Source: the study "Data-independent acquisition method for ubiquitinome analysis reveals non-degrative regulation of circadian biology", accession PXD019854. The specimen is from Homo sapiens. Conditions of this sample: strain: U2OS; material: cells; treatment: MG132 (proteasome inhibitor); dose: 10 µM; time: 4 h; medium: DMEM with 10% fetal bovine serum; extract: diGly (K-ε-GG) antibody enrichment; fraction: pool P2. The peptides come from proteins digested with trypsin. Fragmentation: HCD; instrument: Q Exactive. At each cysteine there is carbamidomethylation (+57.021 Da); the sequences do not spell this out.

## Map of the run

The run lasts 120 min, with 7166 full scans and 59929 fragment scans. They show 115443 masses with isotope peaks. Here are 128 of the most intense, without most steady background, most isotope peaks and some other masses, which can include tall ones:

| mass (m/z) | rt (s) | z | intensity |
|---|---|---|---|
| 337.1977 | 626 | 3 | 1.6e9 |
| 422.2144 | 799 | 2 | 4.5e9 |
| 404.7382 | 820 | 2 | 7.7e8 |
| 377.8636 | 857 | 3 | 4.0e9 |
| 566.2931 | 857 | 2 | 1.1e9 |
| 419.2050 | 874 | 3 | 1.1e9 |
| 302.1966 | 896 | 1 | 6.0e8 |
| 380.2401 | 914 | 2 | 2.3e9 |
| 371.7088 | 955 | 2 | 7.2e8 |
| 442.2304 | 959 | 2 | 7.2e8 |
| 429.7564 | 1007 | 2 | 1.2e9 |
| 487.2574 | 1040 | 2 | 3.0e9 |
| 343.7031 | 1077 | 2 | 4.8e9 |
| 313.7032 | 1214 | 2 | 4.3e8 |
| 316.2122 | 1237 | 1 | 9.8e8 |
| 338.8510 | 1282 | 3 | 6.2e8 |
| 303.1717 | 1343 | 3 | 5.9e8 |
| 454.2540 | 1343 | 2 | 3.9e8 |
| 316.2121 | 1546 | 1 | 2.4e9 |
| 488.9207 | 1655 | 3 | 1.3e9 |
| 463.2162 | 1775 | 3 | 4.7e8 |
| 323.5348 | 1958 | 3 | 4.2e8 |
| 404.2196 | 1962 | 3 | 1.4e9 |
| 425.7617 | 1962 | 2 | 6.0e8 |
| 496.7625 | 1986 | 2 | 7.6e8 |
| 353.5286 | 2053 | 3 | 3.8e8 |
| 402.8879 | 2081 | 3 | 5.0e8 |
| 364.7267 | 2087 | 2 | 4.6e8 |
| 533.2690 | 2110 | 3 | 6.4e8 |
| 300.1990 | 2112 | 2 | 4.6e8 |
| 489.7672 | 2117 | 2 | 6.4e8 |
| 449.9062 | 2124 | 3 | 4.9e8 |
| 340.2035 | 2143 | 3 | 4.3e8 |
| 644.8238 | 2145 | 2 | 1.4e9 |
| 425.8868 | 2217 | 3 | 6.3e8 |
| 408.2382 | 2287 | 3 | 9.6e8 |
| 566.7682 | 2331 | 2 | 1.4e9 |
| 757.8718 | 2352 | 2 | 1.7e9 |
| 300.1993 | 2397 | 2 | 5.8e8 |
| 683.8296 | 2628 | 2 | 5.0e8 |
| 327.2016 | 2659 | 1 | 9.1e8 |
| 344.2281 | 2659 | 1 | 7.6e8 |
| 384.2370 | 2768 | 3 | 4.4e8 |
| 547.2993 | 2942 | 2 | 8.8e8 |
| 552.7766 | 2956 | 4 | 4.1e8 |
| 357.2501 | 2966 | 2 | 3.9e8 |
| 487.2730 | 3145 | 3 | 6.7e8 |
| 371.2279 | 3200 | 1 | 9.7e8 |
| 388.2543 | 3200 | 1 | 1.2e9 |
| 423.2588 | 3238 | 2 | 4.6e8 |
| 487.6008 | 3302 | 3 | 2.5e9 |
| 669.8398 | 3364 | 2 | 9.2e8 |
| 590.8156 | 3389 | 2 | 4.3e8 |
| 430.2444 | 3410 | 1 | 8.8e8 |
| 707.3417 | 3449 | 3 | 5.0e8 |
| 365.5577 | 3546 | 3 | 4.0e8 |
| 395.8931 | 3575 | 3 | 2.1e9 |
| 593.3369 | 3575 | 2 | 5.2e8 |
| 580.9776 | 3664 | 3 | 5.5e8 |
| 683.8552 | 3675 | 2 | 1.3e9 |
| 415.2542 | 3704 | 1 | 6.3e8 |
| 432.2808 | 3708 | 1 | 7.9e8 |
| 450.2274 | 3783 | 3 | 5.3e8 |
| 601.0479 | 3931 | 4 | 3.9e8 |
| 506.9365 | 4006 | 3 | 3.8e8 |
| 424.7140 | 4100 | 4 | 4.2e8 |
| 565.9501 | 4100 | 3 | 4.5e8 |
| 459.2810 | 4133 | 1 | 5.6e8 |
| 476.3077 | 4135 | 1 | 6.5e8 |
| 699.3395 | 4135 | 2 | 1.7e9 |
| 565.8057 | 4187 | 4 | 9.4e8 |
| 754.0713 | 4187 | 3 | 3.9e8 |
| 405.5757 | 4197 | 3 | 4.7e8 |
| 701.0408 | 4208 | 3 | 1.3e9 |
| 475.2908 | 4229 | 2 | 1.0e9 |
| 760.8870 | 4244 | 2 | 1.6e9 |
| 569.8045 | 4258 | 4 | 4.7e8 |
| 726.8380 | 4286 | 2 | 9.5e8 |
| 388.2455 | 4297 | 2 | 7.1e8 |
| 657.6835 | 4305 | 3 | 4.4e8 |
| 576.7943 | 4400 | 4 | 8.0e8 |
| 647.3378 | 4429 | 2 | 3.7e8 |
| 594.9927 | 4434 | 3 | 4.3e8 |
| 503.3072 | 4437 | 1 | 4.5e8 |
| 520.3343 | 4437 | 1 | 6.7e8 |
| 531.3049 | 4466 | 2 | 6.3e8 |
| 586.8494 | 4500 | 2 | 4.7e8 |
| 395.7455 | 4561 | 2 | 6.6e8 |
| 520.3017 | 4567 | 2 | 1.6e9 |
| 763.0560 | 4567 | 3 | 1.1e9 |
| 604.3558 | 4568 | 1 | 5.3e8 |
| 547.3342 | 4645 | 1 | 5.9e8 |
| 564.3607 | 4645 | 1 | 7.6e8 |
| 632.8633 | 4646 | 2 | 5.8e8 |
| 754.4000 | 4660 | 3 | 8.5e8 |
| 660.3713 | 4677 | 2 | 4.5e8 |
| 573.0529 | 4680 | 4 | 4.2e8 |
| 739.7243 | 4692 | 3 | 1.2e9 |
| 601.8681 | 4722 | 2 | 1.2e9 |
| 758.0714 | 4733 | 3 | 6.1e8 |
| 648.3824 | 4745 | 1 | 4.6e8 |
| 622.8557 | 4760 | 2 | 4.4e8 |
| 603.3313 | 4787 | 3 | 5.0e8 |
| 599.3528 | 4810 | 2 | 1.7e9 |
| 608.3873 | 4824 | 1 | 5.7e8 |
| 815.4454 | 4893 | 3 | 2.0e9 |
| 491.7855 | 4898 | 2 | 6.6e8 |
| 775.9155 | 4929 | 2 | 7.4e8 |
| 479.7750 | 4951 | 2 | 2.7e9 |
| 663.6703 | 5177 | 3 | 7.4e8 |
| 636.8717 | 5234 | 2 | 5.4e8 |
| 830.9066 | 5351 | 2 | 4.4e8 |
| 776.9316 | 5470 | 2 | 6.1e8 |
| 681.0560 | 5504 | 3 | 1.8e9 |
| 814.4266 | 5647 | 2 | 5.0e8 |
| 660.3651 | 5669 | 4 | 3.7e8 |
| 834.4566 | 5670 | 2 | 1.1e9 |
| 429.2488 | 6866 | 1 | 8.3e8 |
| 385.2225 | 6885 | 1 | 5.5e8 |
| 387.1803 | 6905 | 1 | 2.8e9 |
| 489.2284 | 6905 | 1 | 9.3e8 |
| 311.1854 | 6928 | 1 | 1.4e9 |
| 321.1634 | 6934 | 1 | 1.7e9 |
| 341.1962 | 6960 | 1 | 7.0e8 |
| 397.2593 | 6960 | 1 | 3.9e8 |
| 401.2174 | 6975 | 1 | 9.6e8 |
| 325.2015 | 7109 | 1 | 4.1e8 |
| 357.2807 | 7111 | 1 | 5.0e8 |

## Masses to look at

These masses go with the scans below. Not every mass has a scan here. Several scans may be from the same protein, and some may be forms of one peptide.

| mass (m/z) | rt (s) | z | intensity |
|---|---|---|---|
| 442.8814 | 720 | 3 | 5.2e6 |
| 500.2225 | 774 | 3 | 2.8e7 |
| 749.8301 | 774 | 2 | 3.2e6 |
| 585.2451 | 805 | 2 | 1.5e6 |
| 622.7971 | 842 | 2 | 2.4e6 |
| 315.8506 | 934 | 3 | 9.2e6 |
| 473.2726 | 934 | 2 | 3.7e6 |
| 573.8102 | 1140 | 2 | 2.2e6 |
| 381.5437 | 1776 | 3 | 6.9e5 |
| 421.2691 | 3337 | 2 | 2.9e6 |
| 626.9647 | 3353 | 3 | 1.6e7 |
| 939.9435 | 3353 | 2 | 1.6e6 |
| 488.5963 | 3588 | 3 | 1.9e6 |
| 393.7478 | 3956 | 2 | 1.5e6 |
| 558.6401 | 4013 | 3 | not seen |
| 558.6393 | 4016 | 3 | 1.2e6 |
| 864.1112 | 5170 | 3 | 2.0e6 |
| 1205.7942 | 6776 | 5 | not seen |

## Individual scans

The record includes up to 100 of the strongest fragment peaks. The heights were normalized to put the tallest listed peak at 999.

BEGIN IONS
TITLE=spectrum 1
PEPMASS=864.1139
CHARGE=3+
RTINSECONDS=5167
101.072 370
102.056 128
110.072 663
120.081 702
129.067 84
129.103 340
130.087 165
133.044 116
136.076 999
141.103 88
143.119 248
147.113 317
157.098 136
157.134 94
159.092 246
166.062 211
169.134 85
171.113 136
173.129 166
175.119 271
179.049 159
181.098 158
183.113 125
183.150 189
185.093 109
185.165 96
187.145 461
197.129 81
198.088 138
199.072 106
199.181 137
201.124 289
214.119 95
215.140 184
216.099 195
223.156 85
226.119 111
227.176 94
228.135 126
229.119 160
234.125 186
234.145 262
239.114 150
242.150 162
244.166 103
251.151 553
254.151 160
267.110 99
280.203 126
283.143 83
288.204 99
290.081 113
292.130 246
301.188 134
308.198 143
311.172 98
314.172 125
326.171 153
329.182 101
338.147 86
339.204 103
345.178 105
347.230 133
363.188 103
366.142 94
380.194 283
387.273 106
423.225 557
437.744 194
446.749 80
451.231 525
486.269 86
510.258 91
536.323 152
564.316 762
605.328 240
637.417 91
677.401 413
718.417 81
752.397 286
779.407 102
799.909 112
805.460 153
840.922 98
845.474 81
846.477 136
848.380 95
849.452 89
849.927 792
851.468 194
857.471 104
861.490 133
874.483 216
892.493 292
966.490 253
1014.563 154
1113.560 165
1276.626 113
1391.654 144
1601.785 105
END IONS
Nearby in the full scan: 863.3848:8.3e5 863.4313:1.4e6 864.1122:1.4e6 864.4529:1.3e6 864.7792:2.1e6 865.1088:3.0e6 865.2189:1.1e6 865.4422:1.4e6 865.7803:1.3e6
Annotated peaks:
m/z 101.072: Imm-Q
m/z 102.056: Imm-E
m/z 110.072: Imm-H
m/z 120.081: Imm-F
m/z 129.103: y1-H2O
m/z 130.087: y1-NH3
m/z 136.076: Imm-Y
m/z 147.113: y1
m/z 157.098: internal-SP-CO
m/z 185.093: internal-SP
m/z 198.088: internal-QS-H2O
m/z 199.181: internal-II-CO
m/z 201.124: internal-ID-CO
m/z 216.099: internal-QS
m/z 223.156: a2
m/z 226.119: b4²⁺
m/z 227.176: internal-II
m/z 229.119: internal-ID
m/z 234.145: y2
m/z 239.114: internal-HE-CO
m/z 242.150: internal-IQ
m/z 251.151: b2
m/z 267.110: internal-HE
m/z 308.198: internal-PPI
m/z 311.172: internal-IQS-H2O
m/z 314.172: internal-EAI
m/z 326.171: internal-PID
m/z 329.182: internal-IQS
m/z 338.147: internal-HEA
m/z 339.204: b6²⁺
m/z 345.178: y3-H2O
m/z 363.188: y3
m/z 380.194: b3
m/z 423.225: internal-PPID
m/z 437.744: b8-H2O²⁺
m/z 446.749: b8²⁺
m/z 451.231: b4
m/z 486.269: b9-H2O²⁺
m/z 536.323: a5
m/z 564.316: b5
m/z 605.328: y4
m/z 677.401: b6
m/z 752.397: y5
m/z 805.460: b7
m/z 840.922: y13-H2O²⁺
m/z 849.927: y13²⁺
m/z 851.468: y6
m/z 874.483: b8-H2O
m/z 892.493: b8
m/z 966.490: y7
m/z 1113.560: y8
m/z 1276.626: y9
m/z 1391.654: y10
m/z 1601.785: y12
Rank 1: IHEAIIQSPPIDYFDVFK[GG]ESK 0.99
Protein: Damage-control phosphatase ARMT1 (ARMT1, Q9H993)

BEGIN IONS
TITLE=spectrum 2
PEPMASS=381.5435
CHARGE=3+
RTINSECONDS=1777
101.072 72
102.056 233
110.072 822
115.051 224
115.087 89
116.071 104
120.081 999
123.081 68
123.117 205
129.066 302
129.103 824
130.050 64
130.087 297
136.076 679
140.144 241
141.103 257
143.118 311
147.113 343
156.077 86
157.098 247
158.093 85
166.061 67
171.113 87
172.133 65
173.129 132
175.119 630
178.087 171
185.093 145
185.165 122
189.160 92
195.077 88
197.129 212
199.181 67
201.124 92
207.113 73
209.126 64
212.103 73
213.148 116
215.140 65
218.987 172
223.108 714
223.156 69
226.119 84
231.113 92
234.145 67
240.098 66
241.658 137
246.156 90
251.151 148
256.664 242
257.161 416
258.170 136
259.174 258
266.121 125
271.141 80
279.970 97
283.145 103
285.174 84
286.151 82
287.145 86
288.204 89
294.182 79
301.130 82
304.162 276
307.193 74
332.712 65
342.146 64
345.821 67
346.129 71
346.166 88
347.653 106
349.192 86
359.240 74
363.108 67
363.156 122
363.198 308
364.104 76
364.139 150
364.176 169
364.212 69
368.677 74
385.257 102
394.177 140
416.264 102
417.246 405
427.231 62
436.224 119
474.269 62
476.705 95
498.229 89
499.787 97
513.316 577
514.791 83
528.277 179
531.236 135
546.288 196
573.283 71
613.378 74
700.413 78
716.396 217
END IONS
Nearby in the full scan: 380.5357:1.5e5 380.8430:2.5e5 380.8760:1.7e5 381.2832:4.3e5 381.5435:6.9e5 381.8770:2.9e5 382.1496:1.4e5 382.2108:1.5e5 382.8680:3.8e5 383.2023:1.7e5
Annotated peaks:
m/z 102.056: Imm-E
m/z 157.098: a2
m/z 158.093: y1-NH3
m/z 175.119: y1
m/z 185.093: b2
m/z 209.126: y3²⁺
m/z 286.151: y2-H2O
m/z 304.162: y2
m/z 417.246: y3
m/z 427.231: b3
m/z 528.277: y4-H2O
m/z 546.288: y4
m/z 716.396: y6
Rank 1: SPK[GG]GLELER 0.90
Protein: Histone-lysine N-methyltransferase ASH1L (ASH1L, Q9NR48)

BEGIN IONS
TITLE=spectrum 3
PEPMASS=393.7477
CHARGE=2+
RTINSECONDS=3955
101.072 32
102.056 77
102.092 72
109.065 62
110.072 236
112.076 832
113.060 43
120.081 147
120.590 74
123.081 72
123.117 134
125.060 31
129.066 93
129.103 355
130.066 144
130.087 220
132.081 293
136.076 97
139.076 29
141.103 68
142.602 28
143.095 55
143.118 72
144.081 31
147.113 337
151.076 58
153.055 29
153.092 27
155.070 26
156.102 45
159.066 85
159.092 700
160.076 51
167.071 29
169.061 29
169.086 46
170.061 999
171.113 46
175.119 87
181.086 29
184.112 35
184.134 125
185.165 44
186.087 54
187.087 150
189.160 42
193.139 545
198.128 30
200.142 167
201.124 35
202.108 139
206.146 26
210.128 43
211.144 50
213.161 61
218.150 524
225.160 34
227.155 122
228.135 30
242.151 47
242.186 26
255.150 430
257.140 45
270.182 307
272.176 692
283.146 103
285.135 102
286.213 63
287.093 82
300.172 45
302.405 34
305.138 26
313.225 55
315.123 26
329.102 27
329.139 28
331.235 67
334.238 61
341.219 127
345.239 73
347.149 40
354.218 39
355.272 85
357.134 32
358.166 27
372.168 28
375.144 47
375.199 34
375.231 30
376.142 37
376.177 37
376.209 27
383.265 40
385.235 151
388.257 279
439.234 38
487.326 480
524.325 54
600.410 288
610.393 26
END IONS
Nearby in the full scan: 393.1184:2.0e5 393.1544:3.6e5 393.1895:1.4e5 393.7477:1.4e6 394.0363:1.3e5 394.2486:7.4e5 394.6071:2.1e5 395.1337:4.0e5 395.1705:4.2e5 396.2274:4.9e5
Annotated peaks:
m/z 129.103: y1-H2O
m/z 130.087: y1-NH3
m/z 147.113: y1
m/z 159.092: Imm-W
m/z 201.124: y2-NH3
m/z 218.150: y2
m/z 242.151: internal-GIA
m/z 270.182: internal-IVG
m/z 272.176: a2
m/z 300.172: b2
m/z 313.225: y3-H2O
m/z 331.235: y3
m/z 341.219: internal-VGIA
m/z 383.265: internal-IVGI
m/z 385.235: precursor-NH3²⁺
m/z 388.257: y4
m/z 487.326: y5
m/z 600.410: y6
Rank 1: WIVGIAK 0.99
Protein: Mitogen-activated protein kinase kinase kinase 20 (MAP3K20, Q9NYL2)

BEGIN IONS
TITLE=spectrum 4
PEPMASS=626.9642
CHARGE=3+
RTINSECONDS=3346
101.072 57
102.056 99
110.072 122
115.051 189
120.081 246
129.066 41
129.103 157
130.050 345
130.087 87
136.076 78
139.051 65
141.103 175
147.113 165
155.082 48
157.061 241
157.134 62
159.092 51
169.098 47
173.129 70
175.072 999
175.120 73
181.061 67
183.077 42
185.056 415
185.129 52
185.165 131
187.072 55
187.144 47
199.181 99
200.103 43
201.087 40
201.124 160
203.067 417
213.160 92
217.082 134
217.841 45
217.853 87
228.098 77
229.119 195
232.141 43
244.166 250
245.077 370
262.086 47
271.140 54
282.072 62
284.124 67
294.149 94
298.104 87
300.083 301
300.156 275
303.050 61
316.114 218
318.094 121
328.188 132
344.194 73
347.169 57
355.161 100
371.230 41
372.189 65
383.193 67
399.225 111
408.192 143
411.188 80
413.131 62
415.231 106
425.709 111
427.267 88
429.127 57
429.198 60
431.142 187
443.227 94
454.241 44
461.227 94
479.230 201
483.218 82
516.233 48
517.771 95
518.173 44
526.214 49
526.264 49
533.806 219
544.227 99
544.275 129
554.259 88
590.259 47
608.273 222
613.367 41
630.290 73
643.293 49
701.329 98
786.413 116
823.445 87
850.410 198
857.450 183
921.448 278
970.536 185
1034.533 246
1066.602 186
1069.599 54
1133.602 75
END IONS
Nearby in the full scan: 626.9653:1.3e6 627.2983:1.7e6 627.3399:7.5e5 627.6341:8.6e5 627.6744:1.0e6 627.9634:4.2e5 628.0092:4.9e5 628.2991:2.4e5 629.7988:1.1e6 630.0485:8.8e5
Annotated peaks:
m/z 102.056: Imm-E
m/z 129.103: y1-H2O
m/z 130.087: y1-NH3
m/z 147.113: y1
m/z 175.072: a2
m/z 185.056: b2-H2O
m/z 203.067: b2
m/z 294.149: y2
m/z 298.104: internal-DEA-H2O
m/z 300.083: b3-H2O
m/z 300.156: internal-ADL
m/z 316.114: internal-DEA
m/z 318.094: b3
m/z 328.188: internal-DLV
m/z 344.194: y3-CH4SO
m/z 399.225: internal-ADLV
m/z 408.192: y3
m/z 415.231: y4-CH4SO
m/z 425.709: y6²⁺
m/z 427.267: internal-LAK[GG]
m/z 429.127: b4-H2O
m/z 429.198: internal-EADL
m/z 431.142: internal-DEAD
m/z 443.227: internal-AK[GG]E
m/z 461.227: y7²⁺
m/z 479.230: y4
m/z 517.771: y8²⁺
m/z 518.173: b5
m/z 544.275: y5-CH4SO
m/z 590.259: y5-H2O
m/z 608.273: y5
m/z 786.413: y6-CH4SO
m/z 850.410: y6
m/z 857.450: y7-CH4SO
m/z 921.448: y7
m/z 970.536: y8-CH4SO
m/z 1034.533: y8
m/z 1069.599: y9-CH4SO
m/z 1133.602: y9
Rank 1: DSDEADLVLAK[GG]EANM[Oxidation]K 0.99
Protein: Chromobox protein homolog 3 (CBX3, Q13185)

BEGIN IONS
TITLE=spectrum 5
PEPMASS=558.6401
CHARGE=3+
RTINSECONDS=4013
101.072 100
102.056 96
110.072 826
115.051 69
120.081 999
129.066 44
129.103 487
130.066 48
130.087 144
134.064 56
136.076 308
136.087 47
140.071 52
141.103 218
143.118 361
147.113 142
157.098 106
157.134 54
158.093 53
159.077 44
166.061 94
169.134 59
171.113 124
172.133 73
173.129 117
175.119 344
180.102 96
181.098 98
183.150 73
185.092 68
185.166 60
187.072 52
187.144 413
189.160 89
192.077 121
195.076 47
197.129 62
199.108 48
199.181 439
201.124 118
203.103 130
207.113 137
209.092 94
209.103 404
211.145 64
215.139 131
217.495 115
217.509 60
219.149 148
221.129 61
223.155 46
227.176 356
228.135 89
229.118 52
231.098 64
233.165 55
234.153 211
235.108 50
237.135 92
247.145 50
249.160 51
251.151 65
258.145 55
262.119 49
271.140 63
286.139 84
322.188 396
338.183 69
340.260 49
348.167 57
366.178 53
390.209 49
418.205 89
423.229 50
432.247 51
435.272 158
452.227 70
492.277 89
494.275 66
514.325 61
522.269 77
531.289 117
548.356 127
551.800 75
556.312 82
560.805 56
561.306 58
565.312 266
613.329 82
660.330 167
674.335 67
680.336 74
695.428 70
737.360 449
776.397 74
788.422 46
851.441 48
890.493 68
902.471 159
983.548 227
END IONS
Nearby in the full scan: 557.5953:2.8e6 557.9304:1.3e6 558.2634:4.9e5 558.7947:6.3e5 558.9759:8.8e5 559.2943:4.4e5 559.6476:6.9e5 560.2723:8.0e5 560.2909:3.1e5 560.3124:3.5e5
Annotated peaks:
m/z 110.072: Imm-H
m/z 120.081: Imm-F
m/z 136.076: Imm-Y
m/z 158.093: y1-NH3
m/z 175.119: y1
m/z 209.103: b2
m/z 286.139: internal-GDL
m/z 322.188: b3
m/z 338.183: y2
m/z 340.260: internal-LIL
m/z 435.272: b4
m/z 452.227: y3
m/z 548.356: b5
m/z 565.312: y4
m/z 680.336: y5
m/z 695.428: b6
m/z 737.360: y6
Rank 1: AHLILFK[GG]GDLNYR 0.90
Protein: Damage-control phosphatase ARMT1 (ARMT1, Q9H993)

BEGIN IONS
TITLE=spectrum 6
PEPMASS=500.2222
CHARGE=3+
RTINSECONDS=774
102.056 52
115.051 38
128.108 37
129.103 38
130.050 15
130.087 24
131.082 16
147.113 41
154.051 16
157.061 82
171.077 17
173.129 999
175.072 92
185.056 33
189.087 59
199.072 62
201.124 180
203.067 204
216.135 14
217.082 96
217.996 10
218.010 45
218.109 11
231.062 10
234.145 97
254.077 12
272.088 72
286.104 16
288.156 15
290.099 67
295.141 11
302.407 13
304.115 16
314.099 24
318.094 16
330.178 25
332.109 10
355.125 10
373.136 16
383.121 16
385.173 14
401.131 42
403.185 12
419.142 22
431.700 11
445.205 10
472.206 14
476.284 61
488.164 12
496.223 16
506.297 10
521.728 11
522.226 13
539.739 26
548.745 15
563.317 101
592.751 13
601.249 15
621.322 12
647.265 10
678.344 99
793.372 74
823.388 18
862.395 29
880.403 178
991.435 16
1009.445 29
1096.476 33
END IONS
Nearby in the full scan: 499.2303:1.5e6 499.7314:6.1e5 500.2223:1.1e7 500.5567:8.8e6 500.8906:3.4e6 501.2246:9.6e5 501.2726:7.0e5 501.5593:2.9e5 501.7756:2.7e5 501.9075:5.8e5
Annotated peaks:
m/z 102.056: Imm-E
m/z 129.103: y1-H2O
m/z 130.087: y1-NH3
m/z 147.113: y1
m/z 173.129: a2
m/z 175.072: internal-SD-CO
m/z 185.056: internal-SD-H2O
m/z 189.087: internal-SE-CO
m/z 199.072: internal-SE-H2O
m/z 201.124: b2
m/z 203.067: internal-SD
m/z 216.135: y2-H2O
m/z 217.082: internal-SE
m/z 231.062: internal-DD
m/z 234.145: y2
m/z 272.088: internal-SDS-H2O
m/z 286.104: internal-SES-H2O
m/z 288.156: b3
m/z 290.099: internal-SDS
m/z 304.115: internal-SES
m/z 314.099: internal-DSE-H2O
m/z 318.094: internal-SDD
m/z 330.178: internal-SK[GG]
m/z 332.109: internal-DSE
m/z 385.173: b4-H2O
m/z 403.185: b4
m/z 419.142: internal-SDSE
m/z 431.700: y7-H2O²⁺
m/z 445.205: internal-DSK[GG]
m/z 472.206: b5-H2O
m/z 476.284: y3
m/z 496.223: y8-H2O²⁺
m/z 539.739: y9-H2O²⁺
m/z 548.745: y9²⁺
m/z 563.317: y4
m/z 601.249: b6-H2O
m/z 678.344: y5
m/z 793.372: y6
m/z 862.395: y7-H2O
m/z 880.403: y7
m/z 991.435: y8-H2O
m/z 1009.445: y8
m/z 1096.476: y9
Rank 1: SLSDSESDDSK[GG]SK 0.99
Protein: Chromobox protein homolog 3 (CBX3, Q13185)

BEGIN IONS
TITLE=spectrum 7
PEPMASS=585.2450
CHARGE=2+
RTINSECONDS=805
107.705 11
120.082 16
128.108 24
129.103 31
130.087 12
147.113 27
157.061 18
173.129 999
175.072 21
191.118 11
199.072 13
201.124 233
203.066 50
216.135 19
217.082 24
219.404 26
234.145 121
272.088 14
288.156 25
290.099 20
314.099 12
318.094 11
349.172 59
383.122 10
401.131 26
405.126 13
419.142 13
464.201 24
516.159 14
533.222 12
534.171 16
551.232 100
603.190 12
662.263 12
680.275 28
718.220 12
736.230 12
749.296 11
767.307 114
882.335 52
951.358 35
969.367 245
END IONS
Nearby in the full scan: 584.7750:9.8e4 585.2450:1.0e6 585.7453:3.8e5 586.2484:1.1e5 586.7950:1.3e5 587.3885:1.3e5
Relative to scan 6, this peptide measures about 329.17 Da lighter. Recurring here: that scan's b2, b3, y1 and y2. Moved by the same mass: scan 6's y5 to 349.172 (y3 here), y6 to 464.201 (y4 here), y7 to 551.232 (y5 here), y8 to 680.275 (y6 here), y9 to 767.307 (y7 here).
Annotated peaks:
m/z 129.103: y1-H2O
m/z 130.087: y1-NH3
m/z 147.113: y1
m/z 173.129: a2
m/z 175.072: internal-SD-CO
m/z 199.072: internal-SE-H2O
m/z 201.124: b2
m/z 203.066: internal-SD
m/z 216.135: y2-H2O
m/z 217.082: internal-SE
m/z 234.145: y2
m/z 272.088: internal-SDS-H2O
m/z 288.156: b3
m/z 290.099: internal-SDS
m/z 318.094: internal-SDD
m/z 349.172: y3
m/z 405.126: internal-SDDS
m/z 419.142: internal-SDSE
m/z 464.201: y4
m/z 533.222: y5-H2O
m/z 551.232: y5
m/z 662.263: y6-H2O
m/z 680.275: y6
m/z 749.296: y7-H2O
m/z 767.307: y7
m/z 882.335: y8
m/z 951.358: y9-H2O
m/z 969.367: y9
Rank 1: SLSDSESDDSK 0.99
Protein: Chromobox protein homolog 3 (CBX3, Q13185)

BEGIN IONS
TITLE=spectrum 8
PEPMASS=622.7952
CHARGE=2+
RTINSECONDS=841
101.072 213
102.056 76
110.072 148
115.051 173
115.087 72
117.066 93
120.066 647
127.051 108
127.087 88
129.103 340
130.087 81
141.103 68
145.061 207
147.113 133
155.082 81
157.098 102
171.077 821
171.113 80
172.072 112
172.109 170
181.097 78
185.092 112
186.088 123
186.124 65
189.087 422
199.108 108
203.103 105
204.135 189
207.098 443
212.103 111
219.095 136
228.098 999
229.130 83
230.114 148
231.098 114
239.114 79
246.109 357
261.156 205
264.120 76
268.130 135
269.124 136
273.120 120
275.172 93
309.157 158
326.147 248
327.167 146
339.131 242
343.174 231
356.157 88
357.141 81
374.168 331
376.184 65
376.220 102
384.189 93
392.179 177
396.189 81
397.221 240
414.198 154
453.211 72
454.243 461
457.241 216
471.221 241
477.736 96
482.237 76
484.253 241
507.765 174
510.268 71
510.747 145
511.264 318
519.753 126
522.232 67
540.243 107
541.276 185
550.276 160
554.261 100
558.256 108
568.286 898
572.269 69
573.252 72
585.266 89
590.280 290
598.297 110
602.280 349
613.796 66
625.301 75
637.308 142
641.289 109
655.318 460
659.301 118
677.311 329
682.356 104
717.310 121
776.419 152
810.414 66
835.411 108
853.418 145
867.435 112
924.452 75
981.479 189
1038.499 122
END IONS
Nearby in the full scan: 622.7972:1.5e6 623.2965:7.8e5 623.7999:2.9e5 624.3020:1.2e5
Annotated peaks:
m/z 101.072: Imm-Q
m/z 102.056: y1-H2O
m/z 115.051: b2
m/z 120.066: y1
m/z 172.072: b3
m/z 189.087: y2-H2O
m/z 207.098: y2
m/z 212.103: internal-GGP
m/z 246.109: y3-H2O
m/z 264.120: y3
m/z 269.124: b4
m/z 273.120: internal-QGS
m/z 309.157: internal-PTQ-H2O
m/z 326.147: b5
m/z 327.167: internal-PTQ
m/z 374.168: y4-H2O
m/z 384.189: internal-PTQG
m/z 392.179: y4
m/z 397.221: internal-PGK[GG]
m/z 414.198: internal-SPTQ
m/z 454.243: internal-GPGK[GG]
m/z 471.221: internal-PTQGS
m/z 482.237: b10-H2O²⁺
m/z 484.253: internal-PGK[GG]S
m/z 510.747: b11-H2O²⁺
m/z 519.753: b11²⁺
m/z 550.276: b6-H2O
m/z 554.261: b12-H2O²⁺
m/z 568.286: b6
m/z 572.269: y6-H2O
m/z 573.252: y6-NH3
m/z 590.280: y6
m/z 613.796: precursor-H2O²⁺
m/z 637.308: b7-H2O
m/z 655.318: b7
m/z 659.301: y7-H2O
m/z 677.311: y7
m/z 682.356: internal-PGK[GG]SPT
m/z 835.411: b9-H2O
m/z 853.418: b9
m/z 981.479: b10
m/z 1038.499: b11
Rank 1: GGGPGK[GG]SPTQGST 0.99
Protein: Mitotic-spindle organizing protein 2A (MZT2A, Q6P582)

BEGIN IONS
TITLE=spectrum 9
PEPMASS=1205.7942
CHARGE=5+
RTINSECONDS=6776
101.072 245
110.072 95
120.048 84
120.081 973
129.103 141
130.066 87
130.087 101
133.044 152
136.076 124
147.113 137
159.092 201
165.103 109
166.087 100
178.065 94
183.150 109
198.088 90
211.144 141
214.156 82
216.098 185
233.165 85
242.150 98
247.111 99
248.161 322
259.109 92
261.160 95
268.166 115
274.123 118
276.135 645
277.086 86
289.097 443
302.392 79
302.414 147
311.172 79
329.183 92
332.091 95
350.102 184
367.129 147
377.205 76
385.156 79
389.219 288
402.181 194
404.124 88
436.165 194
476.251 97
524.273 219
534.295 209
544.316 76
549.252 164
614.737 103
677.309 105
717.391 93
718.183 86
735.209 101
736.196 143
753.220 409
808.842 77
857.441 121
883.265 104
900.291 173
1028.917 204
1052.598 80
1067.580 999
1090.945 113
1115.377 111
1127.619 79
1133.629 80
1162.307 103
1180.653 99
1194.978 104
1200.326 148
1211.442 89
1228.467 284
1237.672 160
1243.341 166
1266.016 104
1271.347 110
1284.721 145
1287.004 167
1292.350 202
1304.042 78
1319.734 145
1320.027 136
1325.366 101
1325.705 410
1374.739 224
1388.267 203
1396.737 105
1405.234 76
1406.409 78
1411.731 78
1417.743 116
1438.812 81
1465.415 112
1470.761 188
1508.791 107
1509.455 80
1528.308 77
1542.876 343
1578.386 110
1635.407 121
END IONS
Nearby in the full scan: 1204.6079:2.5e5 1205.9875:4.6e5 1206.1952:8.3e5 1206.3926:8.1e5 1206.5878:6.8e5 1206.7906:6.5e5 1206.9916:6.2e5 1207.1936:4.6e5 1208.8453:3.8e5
Annotated peaks: -
Rank 1: not identified

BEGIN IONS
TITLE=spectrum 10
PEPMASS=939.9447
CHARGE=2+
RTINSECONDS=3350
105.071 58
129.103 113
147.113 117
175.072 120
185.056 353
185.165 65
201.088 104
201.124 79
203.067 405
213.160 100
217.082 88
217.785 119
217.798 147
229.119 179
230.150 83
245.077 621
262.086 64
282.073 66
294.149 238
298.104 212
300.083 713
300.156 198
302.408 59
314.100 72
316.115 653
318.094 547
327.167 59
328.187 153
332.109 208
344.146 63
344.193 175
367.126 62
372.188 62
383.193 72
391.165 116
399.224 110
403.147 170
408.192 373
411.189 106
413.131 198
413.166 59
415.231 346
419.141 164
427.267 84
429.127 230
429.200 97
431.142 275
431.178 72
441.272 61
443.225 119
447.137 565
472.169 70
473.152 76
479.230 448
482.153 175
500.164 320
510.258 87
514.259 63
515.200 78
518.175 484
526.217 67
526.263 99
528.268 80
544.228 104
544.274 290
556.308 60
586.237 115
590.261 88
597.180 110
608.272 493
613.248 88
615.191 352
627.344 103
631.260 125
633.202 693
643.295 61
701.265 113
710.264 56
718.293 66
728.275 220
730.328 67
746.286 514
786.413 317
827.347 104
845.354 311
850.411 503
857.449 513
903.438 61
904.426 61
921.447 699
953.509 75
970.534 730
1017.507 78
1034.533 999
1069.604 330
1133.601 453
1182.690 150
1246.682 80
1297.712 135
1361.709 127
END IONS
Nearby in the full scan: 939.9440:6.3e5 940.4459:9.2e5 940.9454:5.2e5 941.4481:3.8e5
The same neutral mass as scan 4, in a different charge state and at about the same time. The peaks in common include that scan's y2, y3, y4, y5, y6, y7, y8 and y9.
Annotated peaks:
m/z 129.103: y1-H2O
m/z 147.113: y1
m/z 175.072: a2
m/z 185.056: b2-H2O
m/z 185.165: internal-LV-CO
m/z 201.088: internal-EA
m/z 201.124: internal-DL-CO
m/z 203.067: b2
m/z 213.160: internal-LV
m/z 217.082: internal-DE-CO
m/z 229.119: internal-DL
m/z 230.150: y2-CH4SO
m/z 245.077: internal-DE
m/z 262.086: internal-NM[Oxidation]
m/z 294.149: y2
m/z 298.104: internal-DEA-H2O
m/z 300.083: b3-H2O
m/z 300.156: internal-ADL
m/z 314.100: internal-SDE-H2O
m/z 316.115: internal-DEA
m/z 318.094: b3
m/z 328.187: internal-DLV
m/z 332.109: internal-SDE
m/z 344.193: y3-CH4SO
m/z 372.188: internal-K[GG]E
m/z 391.165: y3-NH3
m/z 399.224: internal-ADLV
m/z 403.147: internal-SDEA
m/z 408.192: y3
m/z 415.231: y4-CH4SO
m/z 419.141: a4
m/z 427.267: internal-LAK[GG]
m/z 429.127: b4-H2O
m/z 429.200: internal-EADL
m/z 431.142: internal-DEAD
m/z 441.272: internal-DLVL
m/z 443.225: internal-AK[GG]E
m/z 447.137: b4
m/z 479.230: y4
m/z 500.164: b5-H2O
m/z 514.259: internal-AK[GG]EA
m/z 518.175: b5
m/z 544.274: y5-CH4SO
m/z 556.308: internal-LAK[GG]E
m/z 590.261: y5-H2O
m/z 608.272: y5
m/z 615.191: b6-H2O
m/z 633.202: b6
m/z 718.293: a7
m/z 728.275: b7-H2O
m/z 746.286: b7
m/z 786.413: y6-CH4SO
m/z 827.347: b8-H2O
m/z 845.354: b8
m/z 850.411: y6
m/z 857.449: y7-CH4SO
m/z 903.438: y7-H2O
m/z 904.426: y7-NH3
m/z 921.447: y7
m/z 970.534: y8-CH4SO
m/z 1017.507: y8-NH3
m/z 1034.533: y8
m/z 1069.604: y9-CH4SO
m/z 1133.601: y9
m/z 1182.690: y10-CH4SO
m/z 1246.682: y10
m/z 1297.712: y11-CH4SO
m/z 1361.709: y11
Rank 1: DSDEADLVLAK[GG]EANM[Oxidation]K 0.99
Protein: Chromobox protein homolog 3 (CBX3, Q13185)

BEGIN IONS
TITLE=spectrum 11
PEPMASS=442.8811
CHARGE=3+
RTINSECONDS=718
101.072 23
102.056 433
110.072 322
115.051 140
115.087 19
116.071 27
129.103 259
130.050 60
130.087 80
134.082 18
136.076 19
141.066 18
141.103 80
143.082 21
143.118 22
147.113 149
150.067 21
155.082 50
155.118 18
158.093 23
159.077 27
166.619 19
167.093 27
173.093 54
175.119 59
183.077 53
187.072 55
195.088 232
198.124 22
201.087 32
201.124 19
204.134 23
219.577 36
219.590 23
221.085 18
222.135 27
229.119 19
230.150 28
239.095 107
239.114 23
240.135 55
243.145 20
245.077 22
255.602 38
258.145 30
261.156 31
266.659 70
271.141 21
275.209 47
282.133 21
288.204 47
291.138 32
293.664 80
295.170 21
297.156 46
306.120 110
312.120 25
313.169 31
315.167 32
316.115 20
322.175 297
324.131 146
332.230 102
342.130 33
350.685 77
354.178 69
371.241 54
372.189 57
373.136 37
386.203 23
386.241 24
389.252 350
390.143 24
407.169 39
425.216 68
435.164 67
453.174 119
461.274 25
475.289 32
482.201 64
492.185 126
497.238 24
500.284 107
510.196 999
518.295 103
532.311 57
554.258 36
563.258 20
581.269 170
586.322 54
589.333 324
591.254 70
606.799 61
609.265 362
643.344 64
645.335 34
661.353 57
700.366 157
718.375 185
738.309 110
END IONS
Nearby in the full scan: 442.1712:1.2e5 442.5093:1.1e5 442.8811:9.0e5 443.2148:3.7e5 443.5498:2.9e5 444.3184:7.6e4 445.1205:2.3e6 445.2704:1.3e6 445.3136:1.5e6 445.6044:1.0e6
Annotated peaks:
m/z 102.056: Imm-E
m/z 110.072: Imm-H
m/z 129.103: y1-H2O
m/z 130.087: y1-NH3
m/z 147.113: y1
m/z 159.077: internal-GE-CO
m/z 167.093: a2
m/z 173.093: internal-EA-CO
m/z 183.077: internal-EA-H2O
m/z 187.072: internal-GE
m/z 195.088: b2
m/z 201.087: internal-EA
m/z 201.124: internal-VE-CO
m/z 229.119: internal-VE
m/z 255.602: b5²⁺
m/z 295.170: y4²⁺
m/z 306.120: b3-H2O
m/z 316.115: internal-GEE
m/z 324.131: b3
m/z 350.685: y5-H2O²⁺
m/z 354.178: internal-EK[GG]-H2O
m/z 371.241: y2-H2O
m/z 372.189: internal-EK[GG]
m/z 373.136: internal-GEEG
m/z 389.252: y2
m/z 435.164: b4-H2O
m/z 453.174: b4
m/z 482.201: a5
m/z 492.185: b5-H2O
m/z 500.284: y3-H2O
m/z 510.196: b5
m/z 518.295: y3
m/z 581.269: a6
m/z 589.333: y4
m/z 591.254: b6-H2O
m/z 609.265: b6
m/z 700.366: y5-H2O
m/z 718.375: y5
m/z 738.309: b7
Rank 1: HGEEGVEAEK[GG]K 0.99
Protein: Damage-control phosphatase ARMT1 (ARMT1, Q9H993)

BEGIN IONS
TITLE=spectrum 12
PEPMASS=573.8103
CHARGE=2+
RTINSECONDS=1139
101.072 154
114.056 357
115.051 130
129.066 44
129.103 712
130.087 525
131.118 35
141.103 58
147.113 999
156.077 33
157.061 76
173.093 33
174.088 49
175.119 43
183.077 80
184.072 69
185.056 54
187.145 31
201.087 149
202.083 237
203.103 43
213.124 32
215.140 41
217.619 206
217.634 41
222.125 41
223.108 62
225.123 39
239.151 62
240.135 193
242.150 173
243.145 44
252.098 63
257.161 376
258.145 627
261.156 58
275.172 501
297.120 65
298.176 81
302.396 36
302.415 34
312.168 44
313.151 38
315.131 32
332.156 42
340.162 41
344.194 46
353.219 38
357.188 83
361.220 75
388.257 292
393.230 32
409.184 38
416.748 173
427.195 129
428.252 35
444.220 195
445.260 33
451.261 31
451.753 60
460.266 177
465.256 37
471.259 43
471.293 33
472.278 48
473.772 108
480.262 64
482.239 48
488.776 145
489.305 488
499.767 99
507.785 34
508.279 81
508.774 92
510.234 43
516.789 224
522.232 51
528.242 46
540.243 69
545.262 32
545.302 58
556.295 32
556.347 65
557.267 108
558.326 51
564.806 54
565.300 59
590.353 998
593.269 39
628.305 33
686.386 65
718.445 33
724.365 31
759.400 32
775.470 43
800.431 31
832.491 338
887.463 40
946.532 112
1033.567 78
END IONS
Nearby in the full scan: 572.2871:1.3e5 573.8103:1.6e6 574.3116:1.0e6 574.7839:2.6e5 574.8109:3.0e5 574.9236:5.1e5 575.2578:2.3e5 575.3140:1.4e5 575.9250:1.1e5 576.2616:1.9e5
Annotated peaks:
m/z 101.072: Imm-Q
m/z 114.056: b1
m/z 129.103: y1-H2O
m/z 130.087: y1-NH3
m/z 147.113: y1
m/z 173.093: a2
m/z 174.088: internal-SN-CO
m/z 183.077: b2-H2O
m/z 184.072: internal-SN-H2O
m/z 187.145: internal-TL-CO
m/z 201.087: b2
m/z 202.083: internal-SN
m/z 203.103: internal-TT
m/z 215.140: internal-TL
m/z 242.150: internal-LQ
m/z 257.161: y2-H2O
m/z 258.145: y2-NH3
m/z 275.172: y2
m/z 297.120: b3-H2O
m/z 315.131: b3
m/z 344.194: internal-K[GG]T
m/z 357.188: internal-NK[GG]
m/z 388.257: y3
m/z 416.748: y6²⁺
m/z 444.220: internal-SNK[GG]
m/z 465.256: y7-NH3²⁺
m/z 471.293: y4-H2O
m/z 472.278: y4-NH3
m/z 473.772: y7²⁺
m/z 489.305: y4
m/z 508.279: y8-H2O²⁺
m/z 508.774: y8-NH3²⁺
m/z 540.243: b4-NH3
m/z 557.267: b4
m/z 558.326: internal-K[GG]TTL
m/z 564.806: precursor-H2O²⁺
m/z 565.300: precursor-NH3²⁺
m/z 590.353: y5
m/z 832.491: y6
m/z 946.532: y7
m/z 1033.567: y8
Rank 1: [Acetyl]-ASNK[GG]TTLQK 0.99
Protein: Chromobox protein homolog 3 (CBX3, Q13185)

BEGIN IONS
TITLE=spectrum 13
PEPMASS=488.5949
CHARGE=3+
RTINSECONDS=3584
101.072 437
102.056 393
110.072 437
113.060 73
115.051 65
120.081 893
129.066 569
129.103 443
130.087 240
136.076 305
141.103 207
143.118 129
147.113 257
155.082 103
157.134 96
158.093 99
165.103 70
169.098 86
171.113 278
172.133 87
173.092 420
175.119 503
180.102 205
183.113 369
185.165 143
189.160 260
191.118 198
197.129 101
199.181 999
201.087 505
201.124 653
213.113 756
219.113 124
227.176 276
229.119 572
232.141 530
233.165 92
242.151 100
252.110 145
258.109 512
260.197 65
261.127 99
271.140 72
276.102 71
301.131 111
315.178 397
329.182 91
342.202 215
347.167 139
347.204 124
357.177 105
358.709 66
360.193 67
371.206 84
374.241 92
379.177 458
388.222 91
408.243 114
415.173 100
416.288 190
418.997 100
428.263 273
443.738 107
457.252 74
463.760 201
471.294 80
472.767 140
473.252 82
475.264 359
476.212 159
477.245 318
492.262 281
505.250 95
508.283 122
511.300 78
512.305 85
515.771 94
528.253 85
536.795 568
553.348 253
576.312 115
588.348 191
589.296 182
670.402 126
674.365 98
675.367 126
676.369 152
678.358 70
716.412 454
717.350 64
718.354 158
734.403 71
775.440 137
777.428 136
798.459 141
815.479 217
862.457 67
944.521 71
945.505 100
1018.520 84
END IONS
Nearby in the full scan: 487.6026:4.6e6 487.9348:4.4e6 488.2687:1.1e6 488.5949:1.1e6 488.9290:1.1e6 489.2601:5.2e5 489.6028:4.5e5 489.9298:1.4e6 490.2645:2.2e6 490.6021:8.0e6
Annotated peaks:
m/z 101.072: Imm-Q
m/z 158.093: y1-NH3
m/z 175.119: y1
m/z 201.124: a2
m/z 229.119: b2
m/z 315.178: y3-CH4SO
m/z 342.202: b3
m/z 379.177: y3
m/z 428.263: y4-CH4SO
m/z 473.252: y7-CH4SO²⁺
m/z 492.262: y4
m/z 505.250: y7²⁺
m/z 670.402: y5-CH4SO
m/z 734.403: y5
m/z 798.459: y6-CH4SO
m/z 862.457: y6
Rank 1: LDLLM[Oxidation]QK[GG]IGM[Oxidation]R 0.90
Protein: ATP-dependent RNA helicase DDX24 (DDX24, Q9GZR7)

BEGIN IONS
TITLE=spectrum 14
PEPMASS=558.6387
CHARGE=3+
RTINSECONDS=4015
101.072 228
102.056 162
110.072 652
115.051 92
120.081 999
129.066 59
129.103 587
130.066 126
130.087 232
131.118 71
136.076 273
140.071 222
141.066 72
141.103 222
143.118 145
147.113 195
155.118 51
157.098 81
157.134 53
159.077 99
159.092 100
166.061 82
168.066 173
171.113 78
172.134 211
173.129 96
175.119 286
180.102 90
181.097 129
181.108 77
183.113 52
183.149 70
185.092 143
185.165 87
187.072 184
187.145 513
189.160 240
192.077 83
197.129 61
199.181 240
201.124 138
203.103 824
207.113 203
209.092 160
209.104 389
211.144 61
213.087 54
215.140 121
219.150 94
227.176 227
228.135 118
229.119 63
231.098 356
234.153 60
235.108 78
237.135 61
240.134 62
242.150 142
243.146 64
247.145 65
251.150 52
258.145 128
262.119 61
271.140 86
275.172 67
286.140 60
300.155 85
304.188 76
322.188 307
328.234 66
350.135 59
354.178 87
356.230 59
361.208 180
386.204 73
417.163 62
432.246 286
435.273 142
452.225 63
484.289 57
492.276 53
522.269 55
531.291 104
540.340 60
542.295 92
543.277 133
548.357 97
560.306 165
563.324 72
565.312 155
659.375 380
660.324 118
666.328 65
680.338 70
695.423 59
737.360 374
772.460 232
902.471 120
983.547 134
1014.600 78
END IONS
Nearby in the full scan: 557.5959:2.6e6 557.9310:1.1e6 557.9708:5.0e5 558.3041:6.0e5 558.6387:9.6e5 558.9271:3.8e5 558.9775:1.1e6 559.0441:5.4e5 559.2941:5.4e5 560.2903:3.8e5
The same precursor as scan 5 and at about the same time. The peaks in common include scan 5's b4, b5, b6, y1, y3, y4, y5 and y6.
Annotated peaks:
m/z 110.072: Imm-H
m/z 120.081: Imm-F
m/z 136.076: Imm-Y
m/z 175.119: y1
m/z 181.108: a2
m/z 209.104: b2
m/z 286.140: internal-GDL
m/z 322.188: b3
m/z 435.273: b4
m/z 452.225: y3
m/z 548.357: b5
m/z 565.312: y4
m/z 680.338: y5
m/z 695.423: b6
m/z 737.360: y6
Rank 1: AHLILFK[GG]GDLNYR 0.90
Protein: Damage-control phosphatase ARMT1 (ARMT1, Q9H993)

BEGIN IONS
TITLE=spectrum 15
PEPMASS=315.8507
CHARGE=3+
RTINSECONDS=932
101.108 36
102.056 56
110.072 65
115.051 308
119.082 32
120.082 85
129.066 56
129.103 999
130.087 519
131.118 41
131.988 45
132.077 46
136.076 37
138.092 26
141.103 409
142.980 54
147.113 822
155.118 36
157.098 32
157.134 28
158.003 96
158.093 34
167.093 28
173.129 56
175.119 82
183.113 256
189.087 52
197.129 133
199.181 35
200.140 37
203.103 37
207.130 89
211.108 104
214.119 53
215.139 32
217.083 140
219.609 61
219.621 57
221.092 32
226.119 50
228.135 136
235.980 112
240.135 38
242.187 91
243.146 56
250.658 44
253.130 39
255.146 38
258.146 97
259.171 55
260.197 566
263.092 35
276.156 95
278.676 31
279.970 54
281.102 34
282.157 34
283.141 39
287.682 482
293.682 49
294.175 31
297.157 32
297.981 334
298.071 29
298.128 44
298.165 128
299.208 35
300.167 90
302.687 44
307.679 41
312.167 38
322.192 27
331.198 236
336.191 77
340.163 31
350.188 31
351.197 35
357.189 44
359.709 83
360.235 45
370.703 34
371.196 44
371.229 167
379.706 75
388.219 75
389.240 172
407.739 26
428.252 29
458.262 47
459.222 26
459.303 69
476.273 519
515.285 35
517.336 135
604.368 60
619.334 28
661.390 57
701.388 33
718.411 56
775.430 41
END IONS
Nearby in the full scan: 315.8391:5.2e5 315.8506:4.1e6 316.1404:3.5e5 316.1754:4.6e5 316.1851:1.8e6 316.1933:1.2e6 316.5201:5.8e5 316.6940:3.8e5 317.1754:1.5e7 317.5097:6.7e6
Annotated peaks:
m/z 101.108: a1
m/z 102.056: Imm-E
m/z 129.103: y1-H2O
m/z 130.087: y1-NH3
m/z 147.113: y1
m/z 226.119: b2-NH3
m/z 242.187: y2-H2O
m/z 243.146: b2
m/z 250.658: y4-NH3²⁺
m/z 259.171: y4²⁺
m/z 260.197: y2
m/z 278.676: y5-H2O²⁺
m/z 287.682: y5²⁺
m/z 371.229: y3-H2O
m/z 389.240: y3
m/z 428.252: internal-GKEL
m/z 517.336: y4
Rank 1: KNEGKELK 0.95
Protein: Protein CC2D2B (CC2D2B, Q6DHV5)

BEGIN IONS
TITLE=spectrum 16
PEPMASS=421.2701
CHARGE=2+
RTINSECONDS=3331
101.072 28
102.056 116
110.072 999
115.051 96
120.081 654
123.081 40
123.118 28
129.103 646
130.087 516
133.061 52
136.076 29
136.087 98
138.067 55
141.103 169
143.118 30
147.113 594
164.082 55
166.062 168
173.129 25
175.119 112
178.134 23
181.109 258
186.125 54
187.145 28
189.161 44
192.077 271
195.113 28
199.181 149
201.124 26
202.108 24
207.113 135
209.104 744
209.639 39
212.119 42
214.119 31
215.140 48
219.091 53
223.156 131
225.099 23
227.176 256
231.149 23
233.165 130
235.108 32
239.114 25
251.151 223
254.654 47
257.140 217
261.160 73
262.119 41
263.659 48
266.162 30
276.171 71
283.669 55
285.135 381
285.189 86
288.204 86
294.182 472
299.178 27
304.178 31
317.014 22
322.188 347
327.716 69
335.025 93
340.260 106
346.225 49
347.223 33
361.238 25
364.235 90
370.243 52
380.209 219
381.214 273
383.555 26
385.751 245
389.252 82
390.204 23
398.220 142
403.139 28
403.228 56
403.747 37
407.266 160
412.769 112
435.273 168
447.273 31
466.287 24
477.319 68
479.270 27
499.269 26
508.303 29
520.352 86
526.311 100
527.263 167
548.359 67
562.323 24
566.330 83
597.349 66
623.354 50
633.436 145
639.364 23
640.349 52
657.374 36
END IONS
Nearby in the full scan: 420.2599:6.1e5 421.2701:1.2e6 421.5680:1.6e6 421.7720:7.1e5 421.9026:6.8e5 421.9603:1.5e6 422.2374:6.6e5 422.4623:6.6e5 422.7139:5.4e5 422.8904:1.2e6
Against scan 14, this peptide measures about 832.37 Da lighter. Recurring here: scan 14's b2, b3, b4 and b5.
Annotated peaks:
m/z 110.072: Imm-H
m/z 120.081: Imm-F
m/z 129.103: y1-H2O
m/z 130.087: y1-NH3
m/z 147.113: y1
m/z 181.109: a2
m/z 199.181: internal-LI-CO
m/z 209.104: b2
m/z 223.156: internal-HL-CO
m/z 227.176: internal-LI
m/z 233.165: internal-LF-CO
m/z 251.151: internal-HL
m/z 261.160: internal-LF
m/z 276.171: y2-H2O
m/z 294.182: y2
m/z 304.178: b3-H2O
m/z 322.188: b3
m/z 340.260: internal-LIL
m/z 364.235: internal-HLI
m/z 385.751: y6²⁺
m/z 407.266: y3
m/z 435.273: b4
m/z 477.319: internal-HLIL
m/z 520.352: y4
m/z 548.359: b5
m/z 633.436: y5
Rank 1: AHLILFK 0.60; alternatively AHLLLFK 0.40
The sequence fits with Ile and with Leu.
Protein: Damage-control phosphatase ARMT1 (ARMT1, Q9H993) (or a close relative)

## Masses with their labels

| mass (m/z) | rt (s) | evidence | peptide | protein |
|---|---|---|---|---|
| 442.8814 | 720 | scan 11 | HGEEGVEAEK[GG]K | ARMT1 |
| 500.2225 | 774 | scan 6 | SLSDSESDDSK[GG]SK | CBX3 |
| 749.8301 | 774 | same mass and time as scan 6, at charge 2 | SLSDSESDDSK[GG]SK | CBX3 |
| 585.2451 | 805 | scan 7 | SLSDSESDDSK | CBX3 |
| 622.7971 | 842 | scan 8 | GGGPGK[GG]SPTQGST | MZT2A |
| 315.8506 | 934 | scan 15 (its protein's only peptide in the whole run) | KNEGKELK | CC2D2B (rests on one peptide) |
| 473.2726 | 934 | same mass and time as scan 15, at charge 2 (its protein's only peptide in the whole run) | KNEGKELK | CC2D2B (rests on one peptide) |
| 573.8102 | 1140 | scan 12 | [Acetyl]-ASNK[GG]TTLQK | CBX3 |
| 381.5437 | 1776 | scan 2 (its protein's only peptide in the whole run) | SPK[GG]GLELER | ASH1L (rests on one peptide) |
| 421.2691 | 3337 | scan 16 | AHLILFK (I or L uncertain) | ARMT1 (or a close relative) |
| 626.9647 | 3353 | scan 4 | DSDEADLVLAK[GG]EANM[Oxidation]K | CBX3 |
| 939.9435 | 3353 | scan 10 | DSDEADLVLAK[GG]EANM[Oxidation]K | CBX3 |
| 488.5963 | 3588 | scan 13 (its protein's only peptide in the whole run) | LDLLM[Oxidation]QK[GG]IGM[Oxidation]R | DDX24 (rests on one peptide) |
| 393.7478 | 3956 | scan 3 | WIVGIAK | MAP3K20 |
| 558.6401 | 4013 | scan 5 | AHLILFK[GG]GDLNYR | ARMT1 |
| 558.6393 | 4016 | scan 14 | AHLILFK[GG]GDLNYR | ARMT1 |
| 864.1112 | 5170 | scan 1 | IHEAIIQSPPIDYFDVFK[GG]ESK | ARMT1 |
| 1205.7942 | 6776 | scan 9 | unassigned | - |

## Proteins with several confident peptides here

- Scans 1, 5, 11, 14 and 16: 4 peptides of Damage-control phosphatase ARMT1 (ARMT1, Q9H993). These scans cover residues 47-57, 124-144 and 359-371 of its 441 residues. 1 of the peptides could also come from a close relative.
- Scans 4, 6, 7, 10 and 12: 4 peptides of Chromobox protein homolog 3 (CBX3, Q13185). These scans cover residues 2-10, 93-105 and 144-159 of its 183 residues.